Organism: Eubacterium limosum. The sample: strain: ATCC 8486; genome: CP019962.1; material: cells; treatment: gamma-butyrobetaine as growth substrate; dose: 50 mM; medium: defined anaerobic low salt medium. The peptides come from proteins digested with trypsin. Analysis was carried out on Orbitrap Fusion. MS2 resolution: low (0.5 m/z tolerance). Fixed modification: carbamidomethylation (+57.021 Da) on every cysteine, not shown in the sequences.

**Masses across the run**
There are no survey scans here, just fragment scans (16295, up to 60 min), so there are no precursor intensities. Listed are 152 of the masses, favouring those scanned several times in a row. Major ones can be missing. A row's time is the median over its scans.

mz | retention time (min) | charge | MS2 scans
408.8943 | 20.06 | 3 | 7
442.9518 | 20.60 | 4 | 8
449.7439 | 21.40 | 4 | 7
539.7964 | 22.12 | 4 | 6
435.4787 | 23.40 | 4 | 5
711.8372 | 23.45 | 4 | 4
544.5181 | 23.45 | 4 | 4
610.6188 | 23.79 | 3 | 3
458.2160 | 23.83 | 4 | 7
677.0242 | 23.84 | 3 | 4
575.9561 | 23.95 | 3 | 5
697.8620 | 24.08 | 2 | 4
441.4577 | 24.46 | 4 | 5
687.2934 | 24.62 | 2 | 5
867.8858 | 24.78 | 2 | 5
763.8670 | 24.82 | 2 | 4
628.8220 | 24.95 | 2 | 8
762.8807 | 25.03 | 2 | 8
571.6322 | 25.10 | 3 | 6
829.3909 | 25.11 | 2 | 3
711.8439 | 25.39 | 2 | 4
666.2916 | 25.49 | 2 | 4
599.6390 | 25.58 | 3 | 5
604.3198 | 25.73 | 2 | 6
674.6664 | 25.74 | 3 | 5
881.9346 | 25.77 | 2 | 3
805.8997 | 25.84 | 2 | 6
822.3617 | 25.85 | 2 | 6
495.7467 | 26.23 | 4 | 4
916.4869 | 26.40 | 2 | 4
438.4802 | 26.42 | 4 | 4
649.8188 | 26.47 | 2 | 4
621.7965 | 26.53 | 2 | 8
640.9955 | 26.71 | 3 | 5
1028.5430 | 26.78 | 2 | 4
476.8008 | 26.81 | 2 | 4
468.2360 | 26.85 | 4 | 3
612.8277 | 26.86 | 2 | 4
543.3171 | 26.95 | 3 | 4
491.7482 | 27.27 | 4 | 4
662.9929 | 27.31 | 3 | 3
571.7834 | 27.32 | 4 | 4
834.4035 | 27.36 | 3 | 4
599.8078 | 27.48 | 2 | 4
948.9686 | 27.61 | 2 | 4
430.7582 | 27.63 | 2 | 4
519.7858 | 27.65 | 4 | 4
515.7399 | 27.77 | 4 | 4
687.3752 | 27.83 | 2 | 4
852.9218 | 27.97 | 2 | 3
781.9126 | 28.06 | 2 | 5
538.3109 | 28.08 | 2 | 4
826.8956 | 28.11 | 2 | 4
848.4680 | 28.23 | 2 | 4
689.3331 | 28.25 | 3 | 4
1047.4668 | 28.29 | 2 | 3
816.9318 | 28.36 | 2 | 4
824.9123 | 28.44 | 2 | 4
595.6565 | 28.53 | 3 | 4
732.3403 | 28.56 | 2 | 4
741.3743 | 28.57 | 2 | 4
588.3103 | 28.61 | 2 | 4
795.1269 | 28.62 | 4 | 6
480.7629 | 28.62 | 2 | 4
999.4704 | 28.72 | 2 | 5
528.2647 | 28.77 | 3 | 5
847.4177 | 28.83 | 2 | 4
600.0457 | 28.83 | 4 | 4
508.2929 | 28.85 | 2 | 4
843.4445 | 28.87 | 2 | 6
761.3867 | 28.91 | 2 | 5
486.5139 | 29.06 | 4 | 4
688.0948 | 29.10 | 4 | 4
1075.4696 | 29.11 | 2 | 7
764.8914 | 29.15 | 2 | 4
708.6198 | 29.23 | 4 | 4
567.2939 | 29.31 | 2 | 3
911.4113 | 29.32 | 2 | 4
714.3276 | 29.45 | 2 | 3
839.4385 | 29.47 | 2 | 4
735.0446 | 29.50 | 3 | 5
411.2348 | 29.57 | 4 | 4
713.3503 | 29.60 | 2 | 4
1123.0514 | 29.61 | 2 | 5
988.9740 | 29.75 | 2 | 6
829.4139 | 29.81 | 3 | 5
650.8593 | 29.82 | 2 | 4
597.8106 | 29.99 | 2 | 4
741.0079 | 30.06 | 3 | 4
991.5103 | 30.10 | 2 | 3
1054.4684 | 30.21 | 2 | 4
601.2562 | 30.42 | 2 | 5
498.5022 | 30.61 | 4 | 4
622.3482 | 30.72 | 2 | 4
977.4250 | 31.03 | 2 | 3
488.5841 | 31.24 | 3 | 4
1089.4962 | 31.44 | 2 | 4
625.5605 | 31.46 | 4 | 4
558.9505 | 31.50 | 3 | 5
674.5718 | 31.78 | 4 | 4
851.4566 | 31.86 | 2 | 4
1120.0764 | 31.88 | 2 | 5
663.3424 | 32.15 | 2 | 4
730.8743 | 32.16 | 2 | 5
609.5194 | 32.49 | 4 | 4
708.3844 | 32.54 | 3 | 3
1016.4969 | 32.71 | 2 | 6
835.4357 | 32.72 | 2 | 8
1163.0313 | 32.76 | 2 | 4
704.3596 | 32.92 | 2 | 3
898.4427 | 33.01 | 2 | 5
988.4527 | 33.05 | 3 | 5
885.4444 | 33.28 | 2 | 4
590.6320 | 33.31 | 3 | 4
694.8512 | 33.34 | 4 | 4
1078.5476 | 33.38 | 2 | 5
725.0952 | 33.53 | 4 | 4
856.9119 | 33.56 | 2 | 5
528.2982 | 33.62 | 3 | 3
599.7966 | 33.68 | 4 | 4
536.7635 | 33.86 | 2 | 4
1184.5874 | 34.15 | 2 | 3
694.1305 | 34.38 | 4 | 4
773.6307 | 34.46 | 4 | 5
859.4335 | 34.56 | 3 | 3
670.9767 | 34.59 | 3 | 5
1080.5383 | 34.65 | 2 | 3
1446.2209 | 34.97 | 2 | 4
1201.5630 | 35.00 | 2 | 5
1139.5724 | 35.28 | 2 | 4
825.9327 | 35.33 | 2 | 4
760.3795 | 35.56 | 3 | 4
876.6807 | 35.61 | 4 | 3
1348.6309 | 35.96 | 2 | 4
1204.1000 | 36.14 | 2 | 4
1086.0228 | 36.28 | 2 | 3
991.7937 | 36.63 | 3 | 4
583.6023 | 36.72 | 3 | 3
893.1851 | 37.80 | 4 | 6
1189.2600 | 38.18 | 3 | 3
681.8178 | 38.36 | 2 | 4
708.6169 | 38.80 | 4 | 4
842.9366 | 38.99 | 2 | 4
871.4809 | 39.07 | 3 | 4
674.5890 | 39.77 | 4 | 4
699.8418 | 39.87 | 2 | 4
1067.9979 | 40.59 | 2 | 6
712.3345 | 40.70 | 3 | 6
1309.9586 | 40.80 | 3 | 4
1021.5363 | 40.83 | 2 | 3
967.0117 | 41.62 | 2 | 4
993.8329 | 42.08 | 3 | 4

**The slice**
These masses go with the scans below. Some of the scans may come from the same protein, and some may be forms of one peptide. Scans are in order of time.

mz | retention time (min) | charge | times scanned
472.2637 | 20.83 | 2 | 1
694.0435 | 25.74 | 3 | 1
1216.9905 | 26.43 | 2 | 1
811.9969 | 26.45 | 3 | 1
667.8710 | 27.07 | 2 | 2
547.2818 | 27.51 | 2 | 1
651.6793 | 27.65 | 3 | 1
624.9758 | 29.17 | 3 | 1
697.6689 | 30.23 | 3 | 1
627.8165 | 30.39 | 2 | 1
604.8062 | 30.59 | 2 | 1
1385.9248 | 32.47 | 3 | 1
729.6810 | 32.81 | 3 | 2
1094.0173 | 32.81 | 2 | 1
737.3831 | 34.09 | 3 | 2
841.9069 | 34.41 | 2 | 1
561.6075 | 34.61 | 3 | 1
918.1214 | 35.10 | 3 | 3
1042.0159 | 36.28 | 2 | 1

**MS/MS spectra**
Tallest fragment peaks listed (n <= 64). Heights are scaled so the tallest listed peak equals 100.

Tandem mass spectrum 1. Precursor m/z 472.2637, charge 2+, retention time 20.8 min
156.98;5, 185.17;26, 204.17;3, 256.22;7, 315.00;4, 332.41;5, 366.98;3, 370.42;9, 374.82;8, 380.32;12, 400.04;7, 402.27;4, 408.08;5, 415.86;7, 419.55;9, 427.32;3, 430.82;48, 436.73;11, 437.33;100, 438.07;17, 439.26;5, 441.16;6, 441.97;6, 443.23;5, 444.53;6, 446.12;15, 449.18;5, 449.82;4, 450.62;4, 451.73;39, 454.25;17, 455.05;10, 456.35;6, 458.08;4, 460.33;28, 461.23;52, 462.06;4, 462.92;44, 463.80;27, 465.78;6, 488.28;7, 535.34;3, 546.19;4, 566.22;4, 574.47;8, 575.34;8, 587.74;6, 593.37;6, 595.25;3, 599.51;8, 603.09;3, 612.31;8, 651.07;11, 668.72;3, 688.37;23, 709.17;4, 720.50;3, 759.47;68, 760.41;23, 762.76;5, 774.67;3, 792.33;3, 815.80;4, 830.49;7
Peptide: LAANIEQGK (confident)
Peak assignments: 759.47 [y7], 461.23 [y4], 462.92 [precursor-H2O²⁺], 185.17 [b2], 760.41 [y7 13C], 688.37 [y6], 380.32 [y7²⁺], 612.31 [b6], 574.47 [y5], 256.22 [b3], 830.49 [y8], 443.23 [y4-H2O], 462.06 [y4 13C], 595.25 [b6-NH3], 204.17 [y2]

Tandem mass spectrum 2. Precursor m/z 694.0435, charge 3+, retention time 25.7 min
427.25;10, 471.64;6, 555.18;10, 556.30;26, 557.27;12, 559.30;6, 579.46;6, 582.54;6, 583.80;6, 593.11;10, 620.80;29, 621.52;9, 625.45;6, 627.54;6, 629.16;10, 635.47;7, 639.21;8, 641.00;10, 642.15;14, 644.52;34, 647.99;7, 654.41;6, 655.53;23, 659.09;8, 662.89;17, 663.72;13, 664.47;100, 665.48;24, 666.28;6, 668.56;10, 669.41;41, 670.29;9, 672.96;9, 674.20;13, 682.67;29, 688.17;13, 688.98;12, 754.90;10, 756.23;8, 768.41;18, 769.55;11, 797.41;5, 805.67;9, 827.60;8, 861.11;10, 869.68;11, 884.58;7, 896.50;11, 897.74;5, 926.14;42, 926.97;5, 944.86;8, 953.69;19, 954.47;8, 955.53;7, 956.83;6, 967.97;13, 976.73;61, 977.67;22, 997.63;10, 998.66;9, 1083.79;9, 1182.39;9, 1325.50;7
Peptide: KTLQTIAAGAQTQVIEHDR (confident)
Peak assignments: 976.73 [y18²⁺], 926.14 [y17²⁺], 669.41 [y5], 556.30 [y4], 953.69 [b18²⁺], 768.41 [y6], 662.89 [y12²⁺], 688.17 [precursor-H2O³⁺], 557.27 [y4 13C], 769.55 [y6 13C], 869.68 [y16²⁺], 896.50 [y7], 593.11 [b12²⁺], 997.63 [y8], 427.25 [y3], 754.90 [y14²⁺], 805.67 [y15²⁺], 1083.79 [b11], 670.29 [y5 13C], 827.60 [b8 or b16²⁺], 647.99 [b13-H2O²⁺], 884.58 [b9], 627.54 [y11²⁺], 583.80 [b12-H2O²⁺]

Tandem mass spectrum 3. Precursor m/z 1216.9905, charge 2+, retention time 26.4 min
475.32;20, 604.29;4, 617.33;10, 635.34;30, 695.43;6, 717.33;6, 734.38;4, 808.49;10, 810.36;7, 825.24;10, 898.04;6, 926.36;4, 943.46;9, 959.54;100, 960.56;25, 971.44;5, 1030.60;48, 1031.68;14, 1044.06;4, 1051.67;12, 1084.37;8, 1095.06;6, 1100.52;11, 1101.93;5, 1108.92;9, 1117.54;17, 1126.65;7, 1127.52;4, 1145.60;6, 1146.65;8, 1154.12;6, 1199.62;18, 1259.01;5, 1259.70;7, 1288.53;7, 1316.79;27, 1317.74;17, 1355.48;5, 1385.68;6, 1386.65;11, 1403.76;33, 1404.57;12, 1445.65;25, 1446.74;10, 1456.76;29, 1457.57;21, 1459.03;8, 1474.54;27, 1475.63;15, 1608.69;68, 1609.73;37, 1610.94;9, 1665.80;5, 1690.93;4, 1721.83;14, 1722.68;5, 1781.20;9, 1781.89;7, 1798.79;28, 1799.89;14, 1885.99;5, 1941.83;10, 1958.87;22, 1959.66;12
Peptide: CGNCGYIYEGNDAPQVCPACK (confident)
Peak assignments: 959.54 [y8], 1608.69 [y14], 1030.60 [y9], 1609.73 [y14 13C], 1403.76 [b12], 635.34 [y5], 1798.79 [b16], 1316.79 [y12], 1474.54 [b13], 1445.65 [y13], 960.56 [y8 13C], 1958.87 [b17], 475.32 [y4], 1117.54 [b9], 1317.74 [y12 13C], 1475.63 [b13 13C], 1031.68 [y9 13C], 1721.83 [y15], 1799.89 [b16 13C], 1051.67 [y18²⁺], 1404.57 [b12 13C], 1100.52 [b9-NH3], 617.33 [y5-H2O], 1446.74 [y13 13C], 825.24 [b7], 1941.83 [y17 or b17-NH3], 808.49 [b7-NH3], 1288.53 [b11], 1781.89 [b16-NH3], 1259.70 [y11], 717.33 [y6-NH3], 1145.60 [y10], 695.43 [b6-NH3], 1385.68 [b12-H2O], 1722.68 [y15 13C], 971.44 [b8-NH3], 734.38 [y6]

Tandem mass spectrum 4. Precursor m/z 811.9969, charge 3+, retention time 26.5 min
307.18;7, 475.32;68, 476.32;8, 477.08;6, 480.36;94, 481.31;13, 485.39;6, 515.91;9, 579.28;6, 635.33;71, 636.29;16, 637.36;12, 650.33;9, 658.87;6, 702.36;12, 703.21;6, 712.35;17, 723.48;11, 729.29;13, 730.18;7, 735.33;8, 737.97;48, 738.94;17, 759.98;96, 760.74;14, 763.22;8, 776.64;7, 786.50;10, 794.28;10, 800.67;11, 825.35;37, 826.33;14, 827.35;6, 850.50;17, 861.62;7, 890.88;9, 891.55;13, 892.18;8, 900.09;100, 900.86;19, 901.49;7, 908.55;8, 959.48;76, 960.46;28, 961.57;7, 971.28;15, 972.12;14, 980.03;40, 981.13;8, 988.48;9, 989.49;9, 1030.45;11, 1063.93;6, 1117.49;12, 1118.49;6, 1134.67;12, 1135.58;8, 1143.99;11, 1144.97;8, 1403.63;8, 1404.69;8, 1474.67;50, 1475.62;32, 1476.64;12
Peptide: CGNCGYIYEGNDAPQVCPACK as its M+1 isotope (confident)
Peak assignments: 900.09 [b16²⁺], 480.36 [y8²⁺], 959.48 [y8], 635.33 [y5], 475.32 [y4], 1474.67 [b13], 737.97 [b13²⁺], 980.03 [b17²⁺], 825.35 [b7], 1475.62 [b13 13C], 850.50 [b15²⁺], 712.35 [b6], 636.29 [y5 13C], 826.33 [b7 13C], 1117.49 [b9], 702.36 [b12²⁺], 1030.45 [y9], 723.48 [y13²⁺], 1143.99 [b20²⁺], 786.50 [b14²⁺], 515.91 [y9²⁺], 890.88 [b16-H2O²⁺], 988.48 [b8], 476.32 [y4 13C], 1404.69 [b12 13C], 1403.63 [b12], 861.62 [y15²⁺], 307.18 [y2], 1063.93 [b19²⁺], 658.87 [y12²⁺], 1118.49 [b9 13C]

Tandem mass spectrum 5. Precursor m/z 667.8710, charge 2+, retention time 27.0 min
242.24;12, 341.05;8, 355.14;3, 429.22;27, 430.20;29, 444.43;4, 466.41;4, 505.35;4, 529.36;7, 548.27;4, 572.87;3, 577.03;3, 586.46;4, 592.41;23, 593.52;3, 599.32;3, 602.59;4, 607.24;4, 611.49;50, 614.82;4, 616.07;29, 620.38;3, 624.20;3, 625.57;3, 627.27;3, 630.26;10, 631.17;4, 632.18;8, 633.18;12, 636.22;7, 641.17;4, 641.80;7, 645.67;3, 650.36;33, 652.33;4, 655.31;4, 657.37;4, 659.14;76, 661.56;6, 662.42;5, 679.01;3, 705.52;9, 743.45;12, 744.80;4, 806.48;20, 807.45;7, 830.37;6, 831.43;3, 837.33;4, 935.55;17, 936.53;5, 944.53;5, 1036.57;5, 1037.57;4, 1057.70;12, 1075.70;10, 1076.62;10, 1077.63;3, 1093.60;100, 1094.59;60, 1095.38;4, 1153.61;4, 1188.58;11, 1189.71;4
Peptide: LKGTETLSNLMK (confident)
Peak assignments: 1093.60 [y10], 659.14 [precursor-H2O²⁺], 1094.59 [y10 13C], 611.49 [y11²⁺], 592.41 [y5], 806.48 [y7], 935.55 [y8], 242.24 [b2], 743.45 [b7], 1057.70 [b10], 1188.58 [b11], 630.26 [b6], 1076.62 [y10-NH3], 705.52 [y6], 529.36 [b5], 807.45 [y7 13C], 830.37 [b8], 936.53 [y8 13C], 1036.57 [y9], 944.53 [b9], 505.35 [y4], 631.17 [b6 13C], 1189.71 [b11 13C], 831.43 [b8 13C], 593.52 [y5 13C], 1077.63 [y10-NH3 13C]

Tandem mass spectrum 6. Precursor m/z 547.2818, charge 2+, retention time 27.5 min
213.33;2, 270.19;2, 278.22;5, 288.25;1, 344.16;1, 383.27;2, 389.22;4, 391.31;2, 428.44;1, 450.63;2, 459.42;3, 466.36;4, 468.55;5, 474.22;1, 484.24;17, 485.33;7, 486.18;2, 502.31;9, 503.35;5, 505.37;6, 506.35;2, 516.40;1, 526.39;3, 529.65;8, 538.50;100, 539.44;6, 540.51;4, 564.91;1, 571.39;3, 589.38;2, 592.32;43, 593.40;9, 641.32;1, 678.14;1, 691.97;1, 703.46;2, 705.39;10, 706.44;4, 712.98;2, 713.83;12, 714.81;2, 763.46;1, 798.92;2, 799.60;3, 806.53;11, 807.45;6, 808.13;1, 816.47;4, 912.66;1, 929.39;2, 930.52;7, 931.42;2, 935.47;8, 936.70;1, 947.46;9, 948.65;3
Relative to scan 5, the neutral mass is about 241.18 Da lighter. Shared peaks include that scan's y4, y5, y6, y7 and y8. Moved by the same mass: that scan's b6 to 389.22 (b4 here), b7 to 502.31 (b5 here), b8 to 589.38 (b6 here), b9 to 703.46 (b7 here), b10 to 816.47 (b8 here).
Peptide: GTETLSNLMK (confident)
Peak assignments: 538.50 [precursor-H2O²⁺], 592.32 [y5], 484.24 [b5-H2O], 806.53 [y7], 705.39 [y6], 947.46 [b9], 593.40 [y5 13C], 502.31 [b5], 935.47 [y8], 930.52 [b9-NH3], 485.33 [b5-H2O 13C], 505.37 [y4], 807.45 [y7 13C], 278.22 [y2], 816.47 [b8], 389.22 [b4], 706.44 [y6 13C], 571.39 [b6-H2O], 948.65 [b9 13C], 589.38 [b6], 703.46 [b7], 506.35 [y4 13C], 391.31 [y3], 931.42 [b9-NH3 13C]

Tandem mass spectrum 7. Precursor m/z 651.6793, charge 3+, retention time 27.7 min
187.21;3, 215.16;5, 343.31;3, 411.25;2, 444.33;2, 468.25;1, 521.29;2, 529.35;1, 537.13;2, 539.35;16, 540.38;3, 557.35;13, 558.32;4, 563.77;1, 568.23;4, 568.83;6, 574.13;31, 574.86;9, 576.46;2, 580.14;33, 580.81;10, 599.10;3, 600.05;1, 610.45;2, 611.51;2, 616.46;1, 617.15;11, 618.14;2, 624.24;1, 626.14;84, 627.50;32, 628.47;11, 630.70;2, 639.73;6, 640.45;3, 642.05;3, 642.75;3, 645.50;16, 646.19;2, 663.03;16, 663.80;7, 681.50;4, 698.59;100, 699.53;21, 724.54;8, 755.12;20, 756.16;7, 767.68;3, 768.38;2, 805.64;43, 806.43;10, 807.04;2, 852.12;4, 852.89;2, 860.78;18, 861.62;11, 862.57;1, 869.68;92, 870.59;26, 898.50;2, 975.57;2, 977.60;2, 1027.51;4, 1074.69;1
Peptide: TLQTIAAGAQTQVIEHDR as its M+1 isotope (confident)
Peak assignments: 698.59 [y13²⁺], 869.68 [y16²⁺], 805.64 [y15²⁺], 580.14 [y16³⁺], 627.50 [y11²⁺], 755.12 [y14²⁺], 860.78 [y16-H2O²⁺], 663.03 [y12²⁺], 645.50 [precursor-H2O³⁺], 539.35 [b5-H2O or y4-NH3], 557.35 [b5], 215.16 [b2], 558.32 [b5 13C], 681.50 [b7-H2O], 187.21 [a2], 343.31 [b3], 599.10 [y10²⁺], 768.38 [y6]

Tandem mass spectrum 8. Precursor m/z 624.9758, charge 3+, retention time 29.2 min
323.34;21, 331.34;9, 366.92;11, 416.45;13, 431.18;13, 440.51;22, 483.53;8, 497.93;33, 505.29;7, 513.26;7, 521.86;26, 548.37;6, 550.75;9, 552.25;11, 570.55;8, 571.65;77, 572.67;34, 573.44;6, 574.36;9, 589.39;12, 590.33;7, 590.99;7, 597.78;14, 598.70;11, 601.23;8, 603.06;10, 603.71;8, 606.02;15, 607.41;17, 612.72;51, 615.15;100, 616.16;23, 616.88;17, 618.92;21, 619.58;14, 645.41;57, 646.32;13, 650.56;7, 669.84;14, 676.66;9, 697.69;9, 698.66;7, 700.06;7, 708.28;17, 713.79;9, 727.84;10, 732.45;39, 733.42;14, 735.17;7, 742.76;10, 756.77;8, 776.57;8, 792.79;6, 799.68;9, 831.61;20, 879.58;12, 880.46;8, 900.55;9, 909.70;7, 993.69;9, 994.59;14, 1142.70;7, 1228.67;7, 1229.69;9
Peptide: M[Oxidation]KDIDLVYFSPTGNTR (confident)
Peak assignments: 615.15 [b10²⁺], 571.65 [y10²⁺ or b9²⁺], 645.41 [y6], 732.45 [y7 or b6], 497.93 [b8²⁺], 521.86 [y9²⁺], 440.51 [y8²⁺], 323.34 [y6²⁺], 831.61 [b7], 606.02 [b10-H2O²⁺], 994.59 [b8], 646.32 [y6 13C], 416.45 [b7²⁺], 879.58 [y8], 366.92 [b6²⁺ or y7²⁺], 742.76 [b13²⁺], 713.79 [b12²⁺], 799.68 [y14²⁺ or b14²⁺], 880.46 [y8 13C], 1228.67 [b10], 548.37 [y5]

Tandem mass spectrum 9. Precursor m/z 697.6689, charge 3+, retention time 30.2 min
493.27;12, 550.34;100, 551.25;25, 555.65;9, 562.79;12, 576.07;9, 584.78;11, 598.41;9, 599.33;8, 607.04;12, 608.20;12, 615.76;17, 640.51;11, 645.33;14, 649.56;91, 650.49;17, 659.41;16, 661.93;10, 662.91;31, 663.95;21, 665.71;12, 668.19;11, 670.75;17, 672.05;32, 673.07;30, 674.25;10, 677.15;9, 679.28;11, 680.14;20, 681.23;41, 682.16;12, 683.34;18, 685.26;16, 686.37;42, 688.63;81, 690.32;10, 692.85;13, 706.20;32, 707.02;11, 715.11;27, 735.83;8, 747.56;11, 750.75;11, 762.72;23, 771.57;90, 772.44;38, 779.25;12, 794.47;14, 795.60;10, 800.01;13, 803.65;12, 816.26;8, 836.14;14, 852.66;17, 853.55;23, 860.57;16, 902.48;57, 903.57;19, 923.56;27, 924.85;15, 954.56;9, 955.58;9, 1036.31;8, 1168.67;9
Peptide: LASGRPDENDLEIMGNFGR (probable)
Peak assignments: 550.34 [y5], 649.56 [b12²⁺], 771.57 [b14²⁺], 681.23 [y6], 706.20 [b13²⁺], 923.56 [y8], 551.25 [y5 13C], 794.47 [y7], 800.01 [b15²⁺], 682.16 [y6 13C], 493.27 [y4], 584.78 [b11²⁺], 1168.67 [b11], 1036.31 [y9]

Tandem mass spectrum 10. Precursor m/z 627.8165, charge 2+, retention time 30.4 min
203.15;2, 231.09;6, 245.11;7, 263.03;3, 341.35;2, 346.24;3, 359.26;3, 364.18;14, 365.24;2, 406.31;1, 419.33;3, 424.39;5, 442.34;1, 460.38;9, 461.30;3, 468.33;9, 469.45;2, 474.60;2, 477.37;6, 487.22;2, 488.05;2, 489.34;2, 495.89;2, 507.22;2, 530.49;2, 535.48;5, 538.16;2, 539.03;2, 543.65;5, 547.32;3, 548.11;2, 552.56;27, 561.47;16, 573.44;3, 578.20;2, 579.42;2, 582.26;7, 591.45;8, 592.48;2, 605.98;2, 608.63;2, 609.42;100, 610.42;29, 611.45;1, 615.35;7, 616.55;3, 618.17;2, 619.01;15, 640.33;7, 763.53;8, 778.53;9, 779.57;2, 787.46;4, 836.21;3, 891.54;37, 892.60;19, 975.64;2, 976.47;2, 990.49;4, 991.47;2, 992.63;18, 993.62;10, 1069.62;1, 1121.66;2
Peptide: KPEIFYITED (confident)
Peak assignments: 891.54 [b7], 552.56 [b9-H2O²⁺], 892.60 [b7 13C], 992.63 [b8], 561.47 [b9²⁺], 619.01 [precursor-H2O²⁺], 364.18 [y3], 993.62 [b8 13C], 468.33 [b4], 778.53 [b6], 245.11 [y2-H2O], 615.35 [b5], 640.33 [y5], 477.37 [y4], 787.46 [y6], 263.03 [y2], 346.24 [y3-H2O], 616.55 [b5 13C], 779.57 [b6 13C], 1121.66 [b9], 365.24 [y3 13C], 469.45 [b4 13C]

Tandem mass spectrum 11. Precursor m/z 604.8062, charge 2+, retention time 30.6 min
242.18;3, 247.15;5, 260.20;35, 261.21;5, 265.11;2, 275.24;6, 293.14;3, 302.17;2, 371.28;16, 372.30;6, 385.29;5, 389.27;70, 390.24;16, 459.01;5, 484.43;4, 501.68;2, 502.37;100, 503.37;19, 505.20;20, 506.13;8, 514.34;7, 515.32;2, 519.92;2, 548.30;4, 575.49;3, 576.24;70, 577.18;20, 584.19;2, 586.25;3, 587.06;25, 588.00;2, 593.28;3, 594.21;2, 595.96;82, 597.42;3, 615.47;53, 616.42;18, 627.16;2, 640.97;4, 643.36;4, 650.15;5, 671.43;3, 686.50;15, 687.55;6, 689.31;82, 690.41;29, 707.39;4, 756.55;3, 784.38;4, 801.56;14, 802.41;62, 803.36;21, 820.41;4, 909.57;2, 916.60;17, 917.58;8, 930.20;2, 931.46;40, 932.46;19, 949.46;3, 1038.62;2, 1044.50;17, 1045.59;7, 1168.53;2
Peptide: EYDDALLELK (confident)
Peak assignments: 502.37 [y4], 595.96 [precursor-H2O²⁺], 689.31 [b6-H2O], 389.27 [y3], 576.24 [b5-H2O], 802.41 [b7-H2O], 615.47 [y5], 931.46 [b8-H2O], 260.20 [y2], 690.41 [b6-H2O 13C], 803.36 [b7-H2O 13C], 505.20 [b4-H2O], 577.18 [b5-H2O 13C], 503.37 [y4 13C], 932.46 [b8-H2O 13C], 616.42 [y5 13C], 1044.50 [b9-H2O], 916.60 [y8], 371.28 [y3-H2O], 686.50 [y6], 801.56 [y7], 917.58 [y8 13C], 506.13 [b4-H2O 13C], 1045.59 [b9-H2O 13C], 687.55 [y6 13C], 275.24 [b2-H2O], 820.41 [b7], 484.43 [y4-H2O], 707.39 [b6], 949.46 [b8], 242.18 [y2-H2O], 597.42 [y5-H2O], 293.14 [b2], 265.11 [a2], 594.21 [b5]

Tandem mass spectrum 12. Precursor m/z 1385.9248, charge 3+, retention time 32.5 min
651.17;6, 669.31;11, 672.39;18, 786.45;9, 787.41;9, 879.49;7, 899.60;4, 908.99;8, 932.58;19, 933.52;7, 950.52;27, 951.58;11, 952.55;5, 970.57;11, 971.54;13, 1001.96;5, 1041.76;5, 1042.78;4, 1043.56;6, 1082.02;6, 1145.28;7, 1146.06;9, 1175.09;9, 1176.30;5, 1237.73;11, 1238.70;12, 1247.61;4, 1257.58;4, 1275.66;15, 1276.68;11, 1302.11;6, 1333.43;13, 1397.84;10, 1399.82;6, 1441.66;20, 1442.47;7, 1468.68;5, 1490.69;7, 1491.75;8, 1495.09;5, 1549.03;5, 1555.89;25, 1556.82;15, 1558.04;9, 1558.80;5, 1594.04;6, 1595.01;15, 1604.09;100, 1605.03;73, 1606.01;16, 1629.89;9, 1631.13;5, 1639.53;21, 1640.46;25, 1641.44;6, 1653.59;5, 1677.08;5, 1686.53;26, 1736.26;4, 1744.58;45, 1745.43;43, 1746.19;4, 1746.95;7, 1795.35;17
Peptide: EGMSYTPLAPEVSEDCTQCGECVSACPVAAINPDDPTK (probable)
Peak assignments: 1604.09 [y29²⁺], 1744.58 [y32²⁺], 950.52 [b9], 1555.89 [y15], 1639.53 [y30²⁺], 932.58 [b9-H2O], 672.39 [y6], 1275.66 [b12 or y23²⁺], 1556.82 [y15 13C], 1333.43 [y24²⁺], 669.31 [b6], 951.58 [b9 13C], 970.57 [y9], 1237.73 [y12], 1397.84 [y13 or y25²⁺], 786.45 [y7], 1491.75 [b14], 1490.69 [y27²⁺], 879.49 [b8], 1145.28 [y21²⁺], 933.52 [b9-H2O 13C], 1468.68 [y14], 1257.58 [b12-H2O], 899.60 [y8]

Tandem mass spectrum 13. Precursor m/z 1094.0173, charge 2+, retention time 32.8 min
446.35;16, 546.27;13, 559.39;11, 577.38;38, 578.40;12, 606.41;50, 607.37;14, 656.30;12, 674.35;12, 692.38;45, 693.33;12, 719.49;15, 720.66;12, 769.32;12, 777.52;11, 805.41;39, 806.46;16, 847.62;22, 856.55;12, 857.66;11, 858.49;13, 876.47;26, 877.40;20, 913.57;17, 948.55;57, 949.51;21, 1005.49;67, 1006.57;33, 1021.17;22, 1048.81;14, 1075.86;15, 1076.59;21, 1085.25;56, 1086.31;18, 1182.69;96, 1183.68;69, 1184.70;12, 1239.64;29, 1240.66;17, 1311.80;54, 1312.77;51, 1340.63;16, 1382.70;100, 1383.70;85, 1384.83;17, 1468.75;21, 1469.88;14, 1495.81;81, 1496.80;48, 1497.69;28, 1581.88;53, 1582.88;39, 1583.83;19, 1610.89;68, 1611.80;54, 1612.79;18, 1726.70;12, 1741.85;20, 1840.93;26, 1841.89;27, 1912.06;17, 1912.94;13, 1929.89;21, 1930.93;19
Peptide: KEGFDDIAESFTQICVAEK (confident)
Peak assignments: 1382.70 [y12], 1182.69 [y10], 1383.70 [y12 13C], 1495.81 [y13], 1183.68 [y10 13C], 1610.89 [y14], 1005.49 [b9], 948.55 [y8], 1085.25 [precursor-H2O²⁺], 1311.80 [y11], 1611.80 [y14 13C], 1581.88 [b14], 1312.77 [y11 13C], 606.41 [y5], 1496.80 [y13 13C], 692.38 [b6], 805.41 [b7], 1582.88 [b14 13C], 577.38 [b5], 1006.57 [b9 13C], 1239.64 [b11], 1841.89 [b16 13C], 1840.93 [b16], 876.47 [b8], 1021.17 [b18²⁺ or y18-H2O²⁺], 847.62 [y7], 949.51 [y8 13C], 1929.89 [y17], 1468.75 [b13], 1741.85 [b15], 1930.93 [y17 13C], 1912.06 [b17], 1240.66 [b11 13C], 806.46 [b7 13C], 446.35 [y4], 1340.63 [b12], 719.49 [y6], 1469.88 [b13 13C], 607.37 [y5 13C], 858.49 [b8-H2O], 674.35 [b6-H2O], 693.33 [b6 13C], 578.40 [b5 13C], 559.39 [b5-H2O], 777.52 [a7]

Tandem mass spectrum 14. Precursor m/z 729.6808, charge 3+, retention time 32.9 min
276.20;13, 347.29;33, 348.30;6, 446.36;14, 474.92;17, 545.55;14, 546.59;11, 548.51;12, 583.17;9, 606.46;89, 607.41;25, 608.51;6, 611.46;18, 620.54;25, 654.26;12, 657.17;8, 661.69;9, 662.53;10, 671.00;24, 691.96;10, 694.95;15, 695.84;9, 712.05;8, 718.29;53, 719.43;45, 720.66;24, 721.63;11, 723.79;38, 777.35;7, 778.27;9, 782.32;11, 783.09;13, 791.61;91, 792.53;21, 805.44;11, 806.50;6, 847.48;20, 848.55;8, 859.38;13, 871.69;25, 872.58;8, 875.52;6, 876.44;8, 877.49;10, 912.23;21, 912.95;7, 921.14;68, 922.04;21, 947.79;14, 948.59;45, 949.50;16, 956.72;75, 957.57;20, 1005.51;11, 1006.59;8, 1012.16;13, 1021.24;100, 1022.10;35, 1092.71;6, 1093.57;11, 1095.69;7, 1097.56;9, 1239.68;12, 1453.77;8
The same neutral mass as scan 13, in a different charge state and at about the same time. The peaks in common include scan 13's b8, b9, b11, y4, y5, y6, y7 and y8.
Peptide: KEGFDDIAESFTQICVAEK (confident)
Peak assignments: 1021.24 [b18²⁺], 791.61 [b14²⁺], 606.46 [y5], 956.72 [b17²⁺], 921.14 [b16²⁺], 719.43 [y6], 948.59 [y8], 723.79 [precursor-H2O³⁺], 347.29 [y3], 620.54 [b11²⁺], 607.41 [y5 13C], 871.69 [b15²⁺], 671.00 [b12²⁺], 912.23 [b16-H2O²⁺], 847.48 [y7], 611.46 [b11-H2O²⁺], 474.92 [y8²⁺], 949.50 [y8 13C], 446.36 [y4], 1012.16 [b18-H2O²⁺], 276.20 [y2], 859.38 [b8-NH3], 1239.68 [b11], 548.51 [y9²⁺], 1005.51 [b9], 805.44 [b7], 691.96 [y12²⁺], 876.44 [b8], 1006.59 [b9 13C], 848.55 [y7 13C], 1095.69 [y9], 1092.71 [b10]

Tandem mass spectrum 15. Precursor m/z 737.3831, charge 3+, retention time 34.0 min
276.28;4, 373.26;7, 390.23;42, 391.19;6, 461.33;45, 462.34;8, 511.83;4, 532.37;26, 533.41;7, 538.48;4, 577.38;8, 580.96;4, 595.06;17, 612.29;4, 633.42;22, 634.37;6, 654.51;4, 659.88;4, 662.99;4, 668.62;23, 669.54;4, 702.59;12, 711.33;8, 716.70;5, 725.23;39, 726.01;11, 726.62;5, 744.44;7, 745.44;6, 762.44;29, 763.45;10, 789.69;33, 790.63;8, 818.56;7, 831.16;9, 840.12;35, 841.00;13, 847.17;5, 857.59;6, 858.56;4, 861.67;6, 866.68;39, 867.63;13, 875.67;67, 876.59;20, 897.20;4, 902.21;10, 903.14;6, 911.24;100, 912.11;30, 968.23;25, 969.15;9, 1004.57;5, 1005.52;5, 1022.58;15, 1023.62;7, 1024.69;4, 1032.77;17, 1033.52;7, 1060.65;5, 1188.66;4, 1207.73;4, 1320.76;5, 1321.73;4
Peptide: KEGYVQIQEIFLETAANEK (confident)
Peak assignments: 911.24 [b16²⁺], 875.67 [b15²⁺ or y8], 461.33 [y4], 390.23 [y3], 725.23 [b12²⁺], 866.68 [b15-H2O²⁺ or y15²⁺], 840.12 [b14²⁺], 789.69 [b13²⁺], 762.44 [y7], 532.37 [y5], 968.23 [b17²⁺ or y17-H2O²⁺], 668.62 [b11²⁺], 633.42 [y6], 1032.77 [b18²⁺ or y18-H2O²⁺], 595.06 [b10²⁺], 1022.58 [y9], 902.21 [b16-H2O²⁺], 763.45 [y7 13C], 831.16 [b14-H2O²⁺], 577.38 [b5], 462.34 [y4 13C], 533.41 [y5 13C], 818.56 [b7], 373.26 [y3-NH3], 857.59 [y8-H2O], 391.19 [y3 13C], 634.37 [y6 13C], 1005.52 [y9-NH3], 1004.57 [y9-H2O], 858.56 [y8-H2O 13C], 276.28 [y2], 511.83 [y9²⁺], 1188.66 [b10], 538.48 [b9²⁺]

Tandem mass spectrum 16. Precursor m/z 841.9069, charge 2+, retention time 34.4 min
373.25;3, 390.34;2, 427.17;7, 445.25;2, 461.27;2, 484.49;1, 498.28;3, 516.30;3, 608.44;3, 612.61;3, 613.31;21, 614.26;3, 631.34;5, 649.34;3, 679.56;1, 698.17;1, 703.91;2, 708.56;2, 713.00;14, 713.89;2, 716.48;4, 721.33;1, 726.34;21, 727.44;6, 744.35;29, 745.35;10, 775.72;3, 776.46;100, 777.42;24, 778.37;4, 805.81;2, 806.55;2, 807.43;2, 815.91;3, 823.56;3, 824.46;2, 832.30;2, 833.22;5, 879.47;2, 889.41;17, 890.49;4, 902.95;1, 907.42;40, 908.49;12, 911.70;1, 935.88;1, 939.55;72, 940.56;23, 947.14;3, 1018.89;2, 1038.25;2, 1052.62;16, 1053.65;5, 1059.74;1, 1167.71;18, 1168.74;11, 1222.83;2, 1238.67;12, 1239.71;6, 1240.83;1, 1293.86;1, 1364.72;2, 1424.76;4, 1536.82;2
Peptide: EEWADLYPAFAATAK (confident)
Peak assignments: 776.46 [y8], 939.55 [y9], 907.42 [b7], 744.35 [b6], 940.56 [y9 13C], 726.34 [b6-H2O], 613.31 [b5-H2O], 1167.71 [y11], 889.41 [b7-H2O], 1052.62 [y10], 713.00 [y13²⁺], 1238.67 [y12], 908.49 [b7 13C], 1168.74 [y11 13C], 745.35 [b6 13C], 427.17 [b3-H2O], 727.44 [b6-H2O 13C], 1239.71 [y12 13C], 1053.65 [y10 13C], 631.34 [b5], 890.49 [b7-H2O 13C], 716.48 [a6], 1424.76 [y13], 498.28 [b4-H2O], 516.30 [b4], 373.25 [y4-NH3], 608.44 [y6], 461.27 [y5], 1364.72 [b12], 879.47 [a7], 390.34 [y4], 445.25 [b3]

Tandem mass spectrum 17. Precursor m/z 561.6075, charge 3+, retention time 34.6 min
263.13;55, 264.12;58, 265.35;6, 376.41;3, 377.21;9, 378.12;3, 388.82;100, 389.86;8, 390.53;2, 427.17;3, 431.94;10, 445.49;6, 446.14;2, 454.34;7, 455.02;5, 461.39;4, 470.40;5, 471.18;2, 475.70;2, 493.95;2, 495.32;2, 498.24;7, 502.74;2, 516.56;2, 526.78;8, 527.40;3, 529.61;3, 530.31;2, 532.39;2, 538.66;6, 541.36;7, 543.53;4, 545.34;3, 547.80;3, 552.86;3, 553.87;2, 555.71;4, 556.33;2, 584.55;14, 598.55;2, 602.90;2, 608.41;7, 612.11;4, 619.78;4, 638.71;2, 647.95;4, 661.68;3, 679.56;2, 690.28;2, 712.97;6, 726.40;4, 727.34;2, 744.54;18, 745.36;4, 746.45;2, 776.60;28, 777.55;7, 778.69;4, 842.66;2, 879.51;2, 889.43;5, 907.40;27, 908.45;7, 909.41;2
The same neutral mass as scan 16, at another charge and at about the same time. Recurring here: scan 16's b6, b7, y5, y6, y8 and y13²⁺.
Peptide: EEWADLYPAFAATAK (confident)
Peak assignments: 388.82 [y8²⁺], 776.60 [y8], 907.40 [b7], 744.54 [b6], 584.55 [y11²⁺], 908.45 [b7 13C], 608.41 [y6], 712.97 [y13²⁺], 470.40 [y9²⁺], 745.36 [b6 13C], 461.39 [y5], 726.40 [b6-H2O], 679.56 [y7], 727.34 [b6-H2O 13C]

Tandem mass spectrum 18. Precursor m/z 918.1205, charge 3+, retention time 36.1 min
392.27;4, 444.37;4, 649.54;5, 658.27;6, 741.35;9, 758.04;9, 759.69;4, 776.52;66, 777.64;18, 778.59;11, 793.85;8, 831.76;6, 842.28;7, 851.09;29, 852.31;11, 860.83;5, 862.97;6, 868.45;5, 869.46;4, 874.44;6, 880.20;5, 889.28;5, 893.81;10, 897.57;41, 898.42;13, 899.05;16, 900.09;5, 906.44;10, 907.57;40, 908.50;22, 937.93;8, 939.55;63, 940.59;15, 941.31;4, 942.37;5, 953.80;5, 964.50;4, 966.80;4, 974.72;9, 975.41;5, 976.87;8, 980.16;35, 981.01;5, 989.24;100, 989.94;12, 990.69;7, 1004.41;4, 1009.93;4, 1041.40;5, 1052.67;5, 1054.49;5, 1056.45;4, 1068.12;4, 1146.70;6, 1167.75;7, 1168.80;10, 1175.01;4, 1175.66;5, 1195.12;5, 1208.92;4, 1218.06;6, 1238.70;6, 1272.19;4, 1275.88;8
Peptide: SN[Deamidated]LLNAAAGEKEEWADLYPAFAATAK (possible); else SNLLN[Deamidated]AAAGEKEEWADLYPAFAATAK (unlikely)
Too few site-determining ions to place the modification firmly.
Peak assignments for the leading candidate: 989.24 [b18²⁺], 776.52 [y8], 939.55 [y9], 907.57 [b17²⁺], 980.16 [b18-H2O²⁺], 851.09 [b16²⁺ or y24³⁺], 940.59 [y9 13C], 989.94 [y18-H2O²⁺], 906.44 [y16²⁺], 758.04 [b14²⁺], 793.85 [b15²⁺], 1275.88 [y24²⁺], 1167.75 [y11], 1238.70 [y12], 1146.70 [b21²⁺], 942.37 [b10]

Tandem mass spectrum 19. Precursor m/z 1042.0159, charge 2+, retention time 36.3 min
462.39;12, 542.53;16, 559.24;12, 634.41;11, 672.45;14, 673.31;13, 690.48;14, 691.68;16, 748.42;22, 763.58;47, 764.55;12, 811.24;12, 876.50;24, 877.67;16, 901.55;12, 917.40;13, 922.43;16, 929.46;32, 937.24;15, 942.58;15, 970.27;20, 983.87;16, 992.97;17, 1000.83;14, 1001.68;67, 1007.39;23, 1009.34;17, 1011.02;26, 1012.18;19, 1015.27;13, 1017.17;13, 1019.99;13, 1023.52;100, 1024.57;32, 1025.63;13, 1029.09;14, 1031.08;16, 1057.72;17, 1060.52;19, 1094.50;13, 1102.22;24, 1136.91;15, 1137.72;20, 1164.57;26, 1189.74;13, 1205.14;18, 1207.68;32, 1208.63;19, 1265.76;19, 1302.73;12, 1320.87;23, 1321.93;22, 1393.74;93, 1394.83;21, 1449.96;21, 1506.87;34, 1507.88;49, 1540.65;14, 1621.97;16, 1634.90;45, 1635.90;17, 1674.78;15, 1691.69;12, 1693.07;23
Peptide: EGYVQIQEIFLETAAN[Deamidated]EK (probable)
Peak assignments: 1023.52 [y9], 1393.74 [y12], 763.58 [y7], 1634.90 [y14], 1506.87 [y13], 1024.57 [y9 13C], 929.46 [b8-H2O], 1207.68 [b10], 876.50 [y8], 1693.07 [b15], 1320.87 [b11], 1321.93 [b11 13C], 1394.83 [y12 13C], 1449.96 [b12], 1060.52 [b9], 1208.63 [b10 13C], 1265.76 [y11], 1635.90 [y14 13C], 1621.97 [b14], 877.67 [y8 13C], 1674.78 [b15-H2O], 690.48 [b6], 672.45 [b6-H2O], 1189.74 [b10-H2O], 1302.73 [b11-H2O], 462.39 [y4], 764.55 [y7 13C], 559.24 [b5-H2O], 634.41 [y6]

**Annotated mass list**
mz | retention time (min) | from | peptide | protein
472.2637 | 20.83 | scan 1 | LAANIEQGK | Rubrerythrin family protein (A0AAC9QQV6)
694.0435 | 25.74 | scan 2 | KTLQTIAAGAQTQVIEHDR | EFR1 family ferrodoxin (A0AAC9W5A0)
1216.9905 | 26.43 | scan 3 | CGNCGYIYEGNDAPQVCPACK | Rubrerythrin family protein (A0AAC9QQV6)
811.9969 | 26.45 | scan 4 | CGNCGYIYEGNDAPQVCPACK as its M+1 isotope | Rubrerythrin family protein (A0AAC9QQV6)
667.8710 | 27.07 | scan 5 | LKGTETLSNLMK | Rubrerythrin family protein (A0AAC9QQV6)
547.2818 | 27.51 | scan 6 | GTETLSNLMK | Rubrerythrin family protein (A0AAC9QQV6)
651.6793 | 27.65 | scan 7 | TLQTIAAGAQTQVIEHDR as its M+1 isotope | EFR1 family ferrodoxin (A0AAC9W5A0)
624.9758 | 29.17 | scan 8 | M[Oxidation]KDIDLVYFSPTGNTR | EFR1 family ferrodoxin (A0AAC9W5A0)
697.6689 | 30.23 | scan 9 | LASGRPDENDLEIMGNFGR | EFR1 family ferrodoxin (A0AAC9W5A0)
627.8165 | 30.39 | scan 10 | KPEIFYITED | EFR1 family ferrodoxin (A0AAC9W5A0)
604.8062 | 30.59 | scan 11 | EYDDALLELK | EFR1 family ferrodoxin (A0AAC9W5A0)
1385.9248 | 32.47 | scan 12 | EGMSYTPLAPEVSEDCTQCGECVSACPVAAINPDDPTK | EFR1 family ferrodoxin (A0AAC9W5A0)
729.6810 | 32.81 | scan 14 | KEGFDDIAESFTQICVAEK | Rubrerythrin family protein (A0AAC9QQV6)
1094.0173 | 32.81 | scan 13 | KEGFDDIAESFTQICVAEK | Rubrerythrin family protein (A0AAC9QQV6)
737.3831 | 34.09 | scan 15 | KEGYVQIQEIFLETAANEK | Rubrerythrin family protein (A0AAC9QQV6)
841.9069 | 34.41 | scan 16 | EEWADLYPAFAATAK | Rubrerythrin family protein (A0AAC9QQV6)
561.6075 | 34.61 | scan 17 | EEWADLYPAFAATAK | Rubrerythrin family protein (A0AAC9QQV6)
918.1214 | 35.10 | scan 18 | SN[Deamidated]LLNAAAGEKEEWADLYPAFAATAK (only a guess) | Rubrerythrin family protein (A0AAC9QQV6), if the peptide is right
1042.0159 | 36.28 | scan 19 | EGYVQIQEIFLETAAN[Deamidated]EK | Rubrerythrin family protein (A0AAC9QQV6)

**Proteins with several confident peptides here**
- Scans 1, 3, 4, 5, 6, 13, 14, 15, 16, 17 and 19: 8 peptides of Rubrerythrin family protein (B2M23_00375, A0AAC9QQV6). These scans cover residues 4-15, 36-54, 102-135, 144-152 and 164-184 of its 197 residues. Scan 18 may belong here too.
- Scans 2, 7, 8, 9, 10, 11 and 12: 7 peptides of EFR1 family ferrodoxin (B2M23_19740, A0AAC9W5A0). These scans cover residues 1-35, 92-101, 127-145, 171-208 and 253-262 of its 262 residues.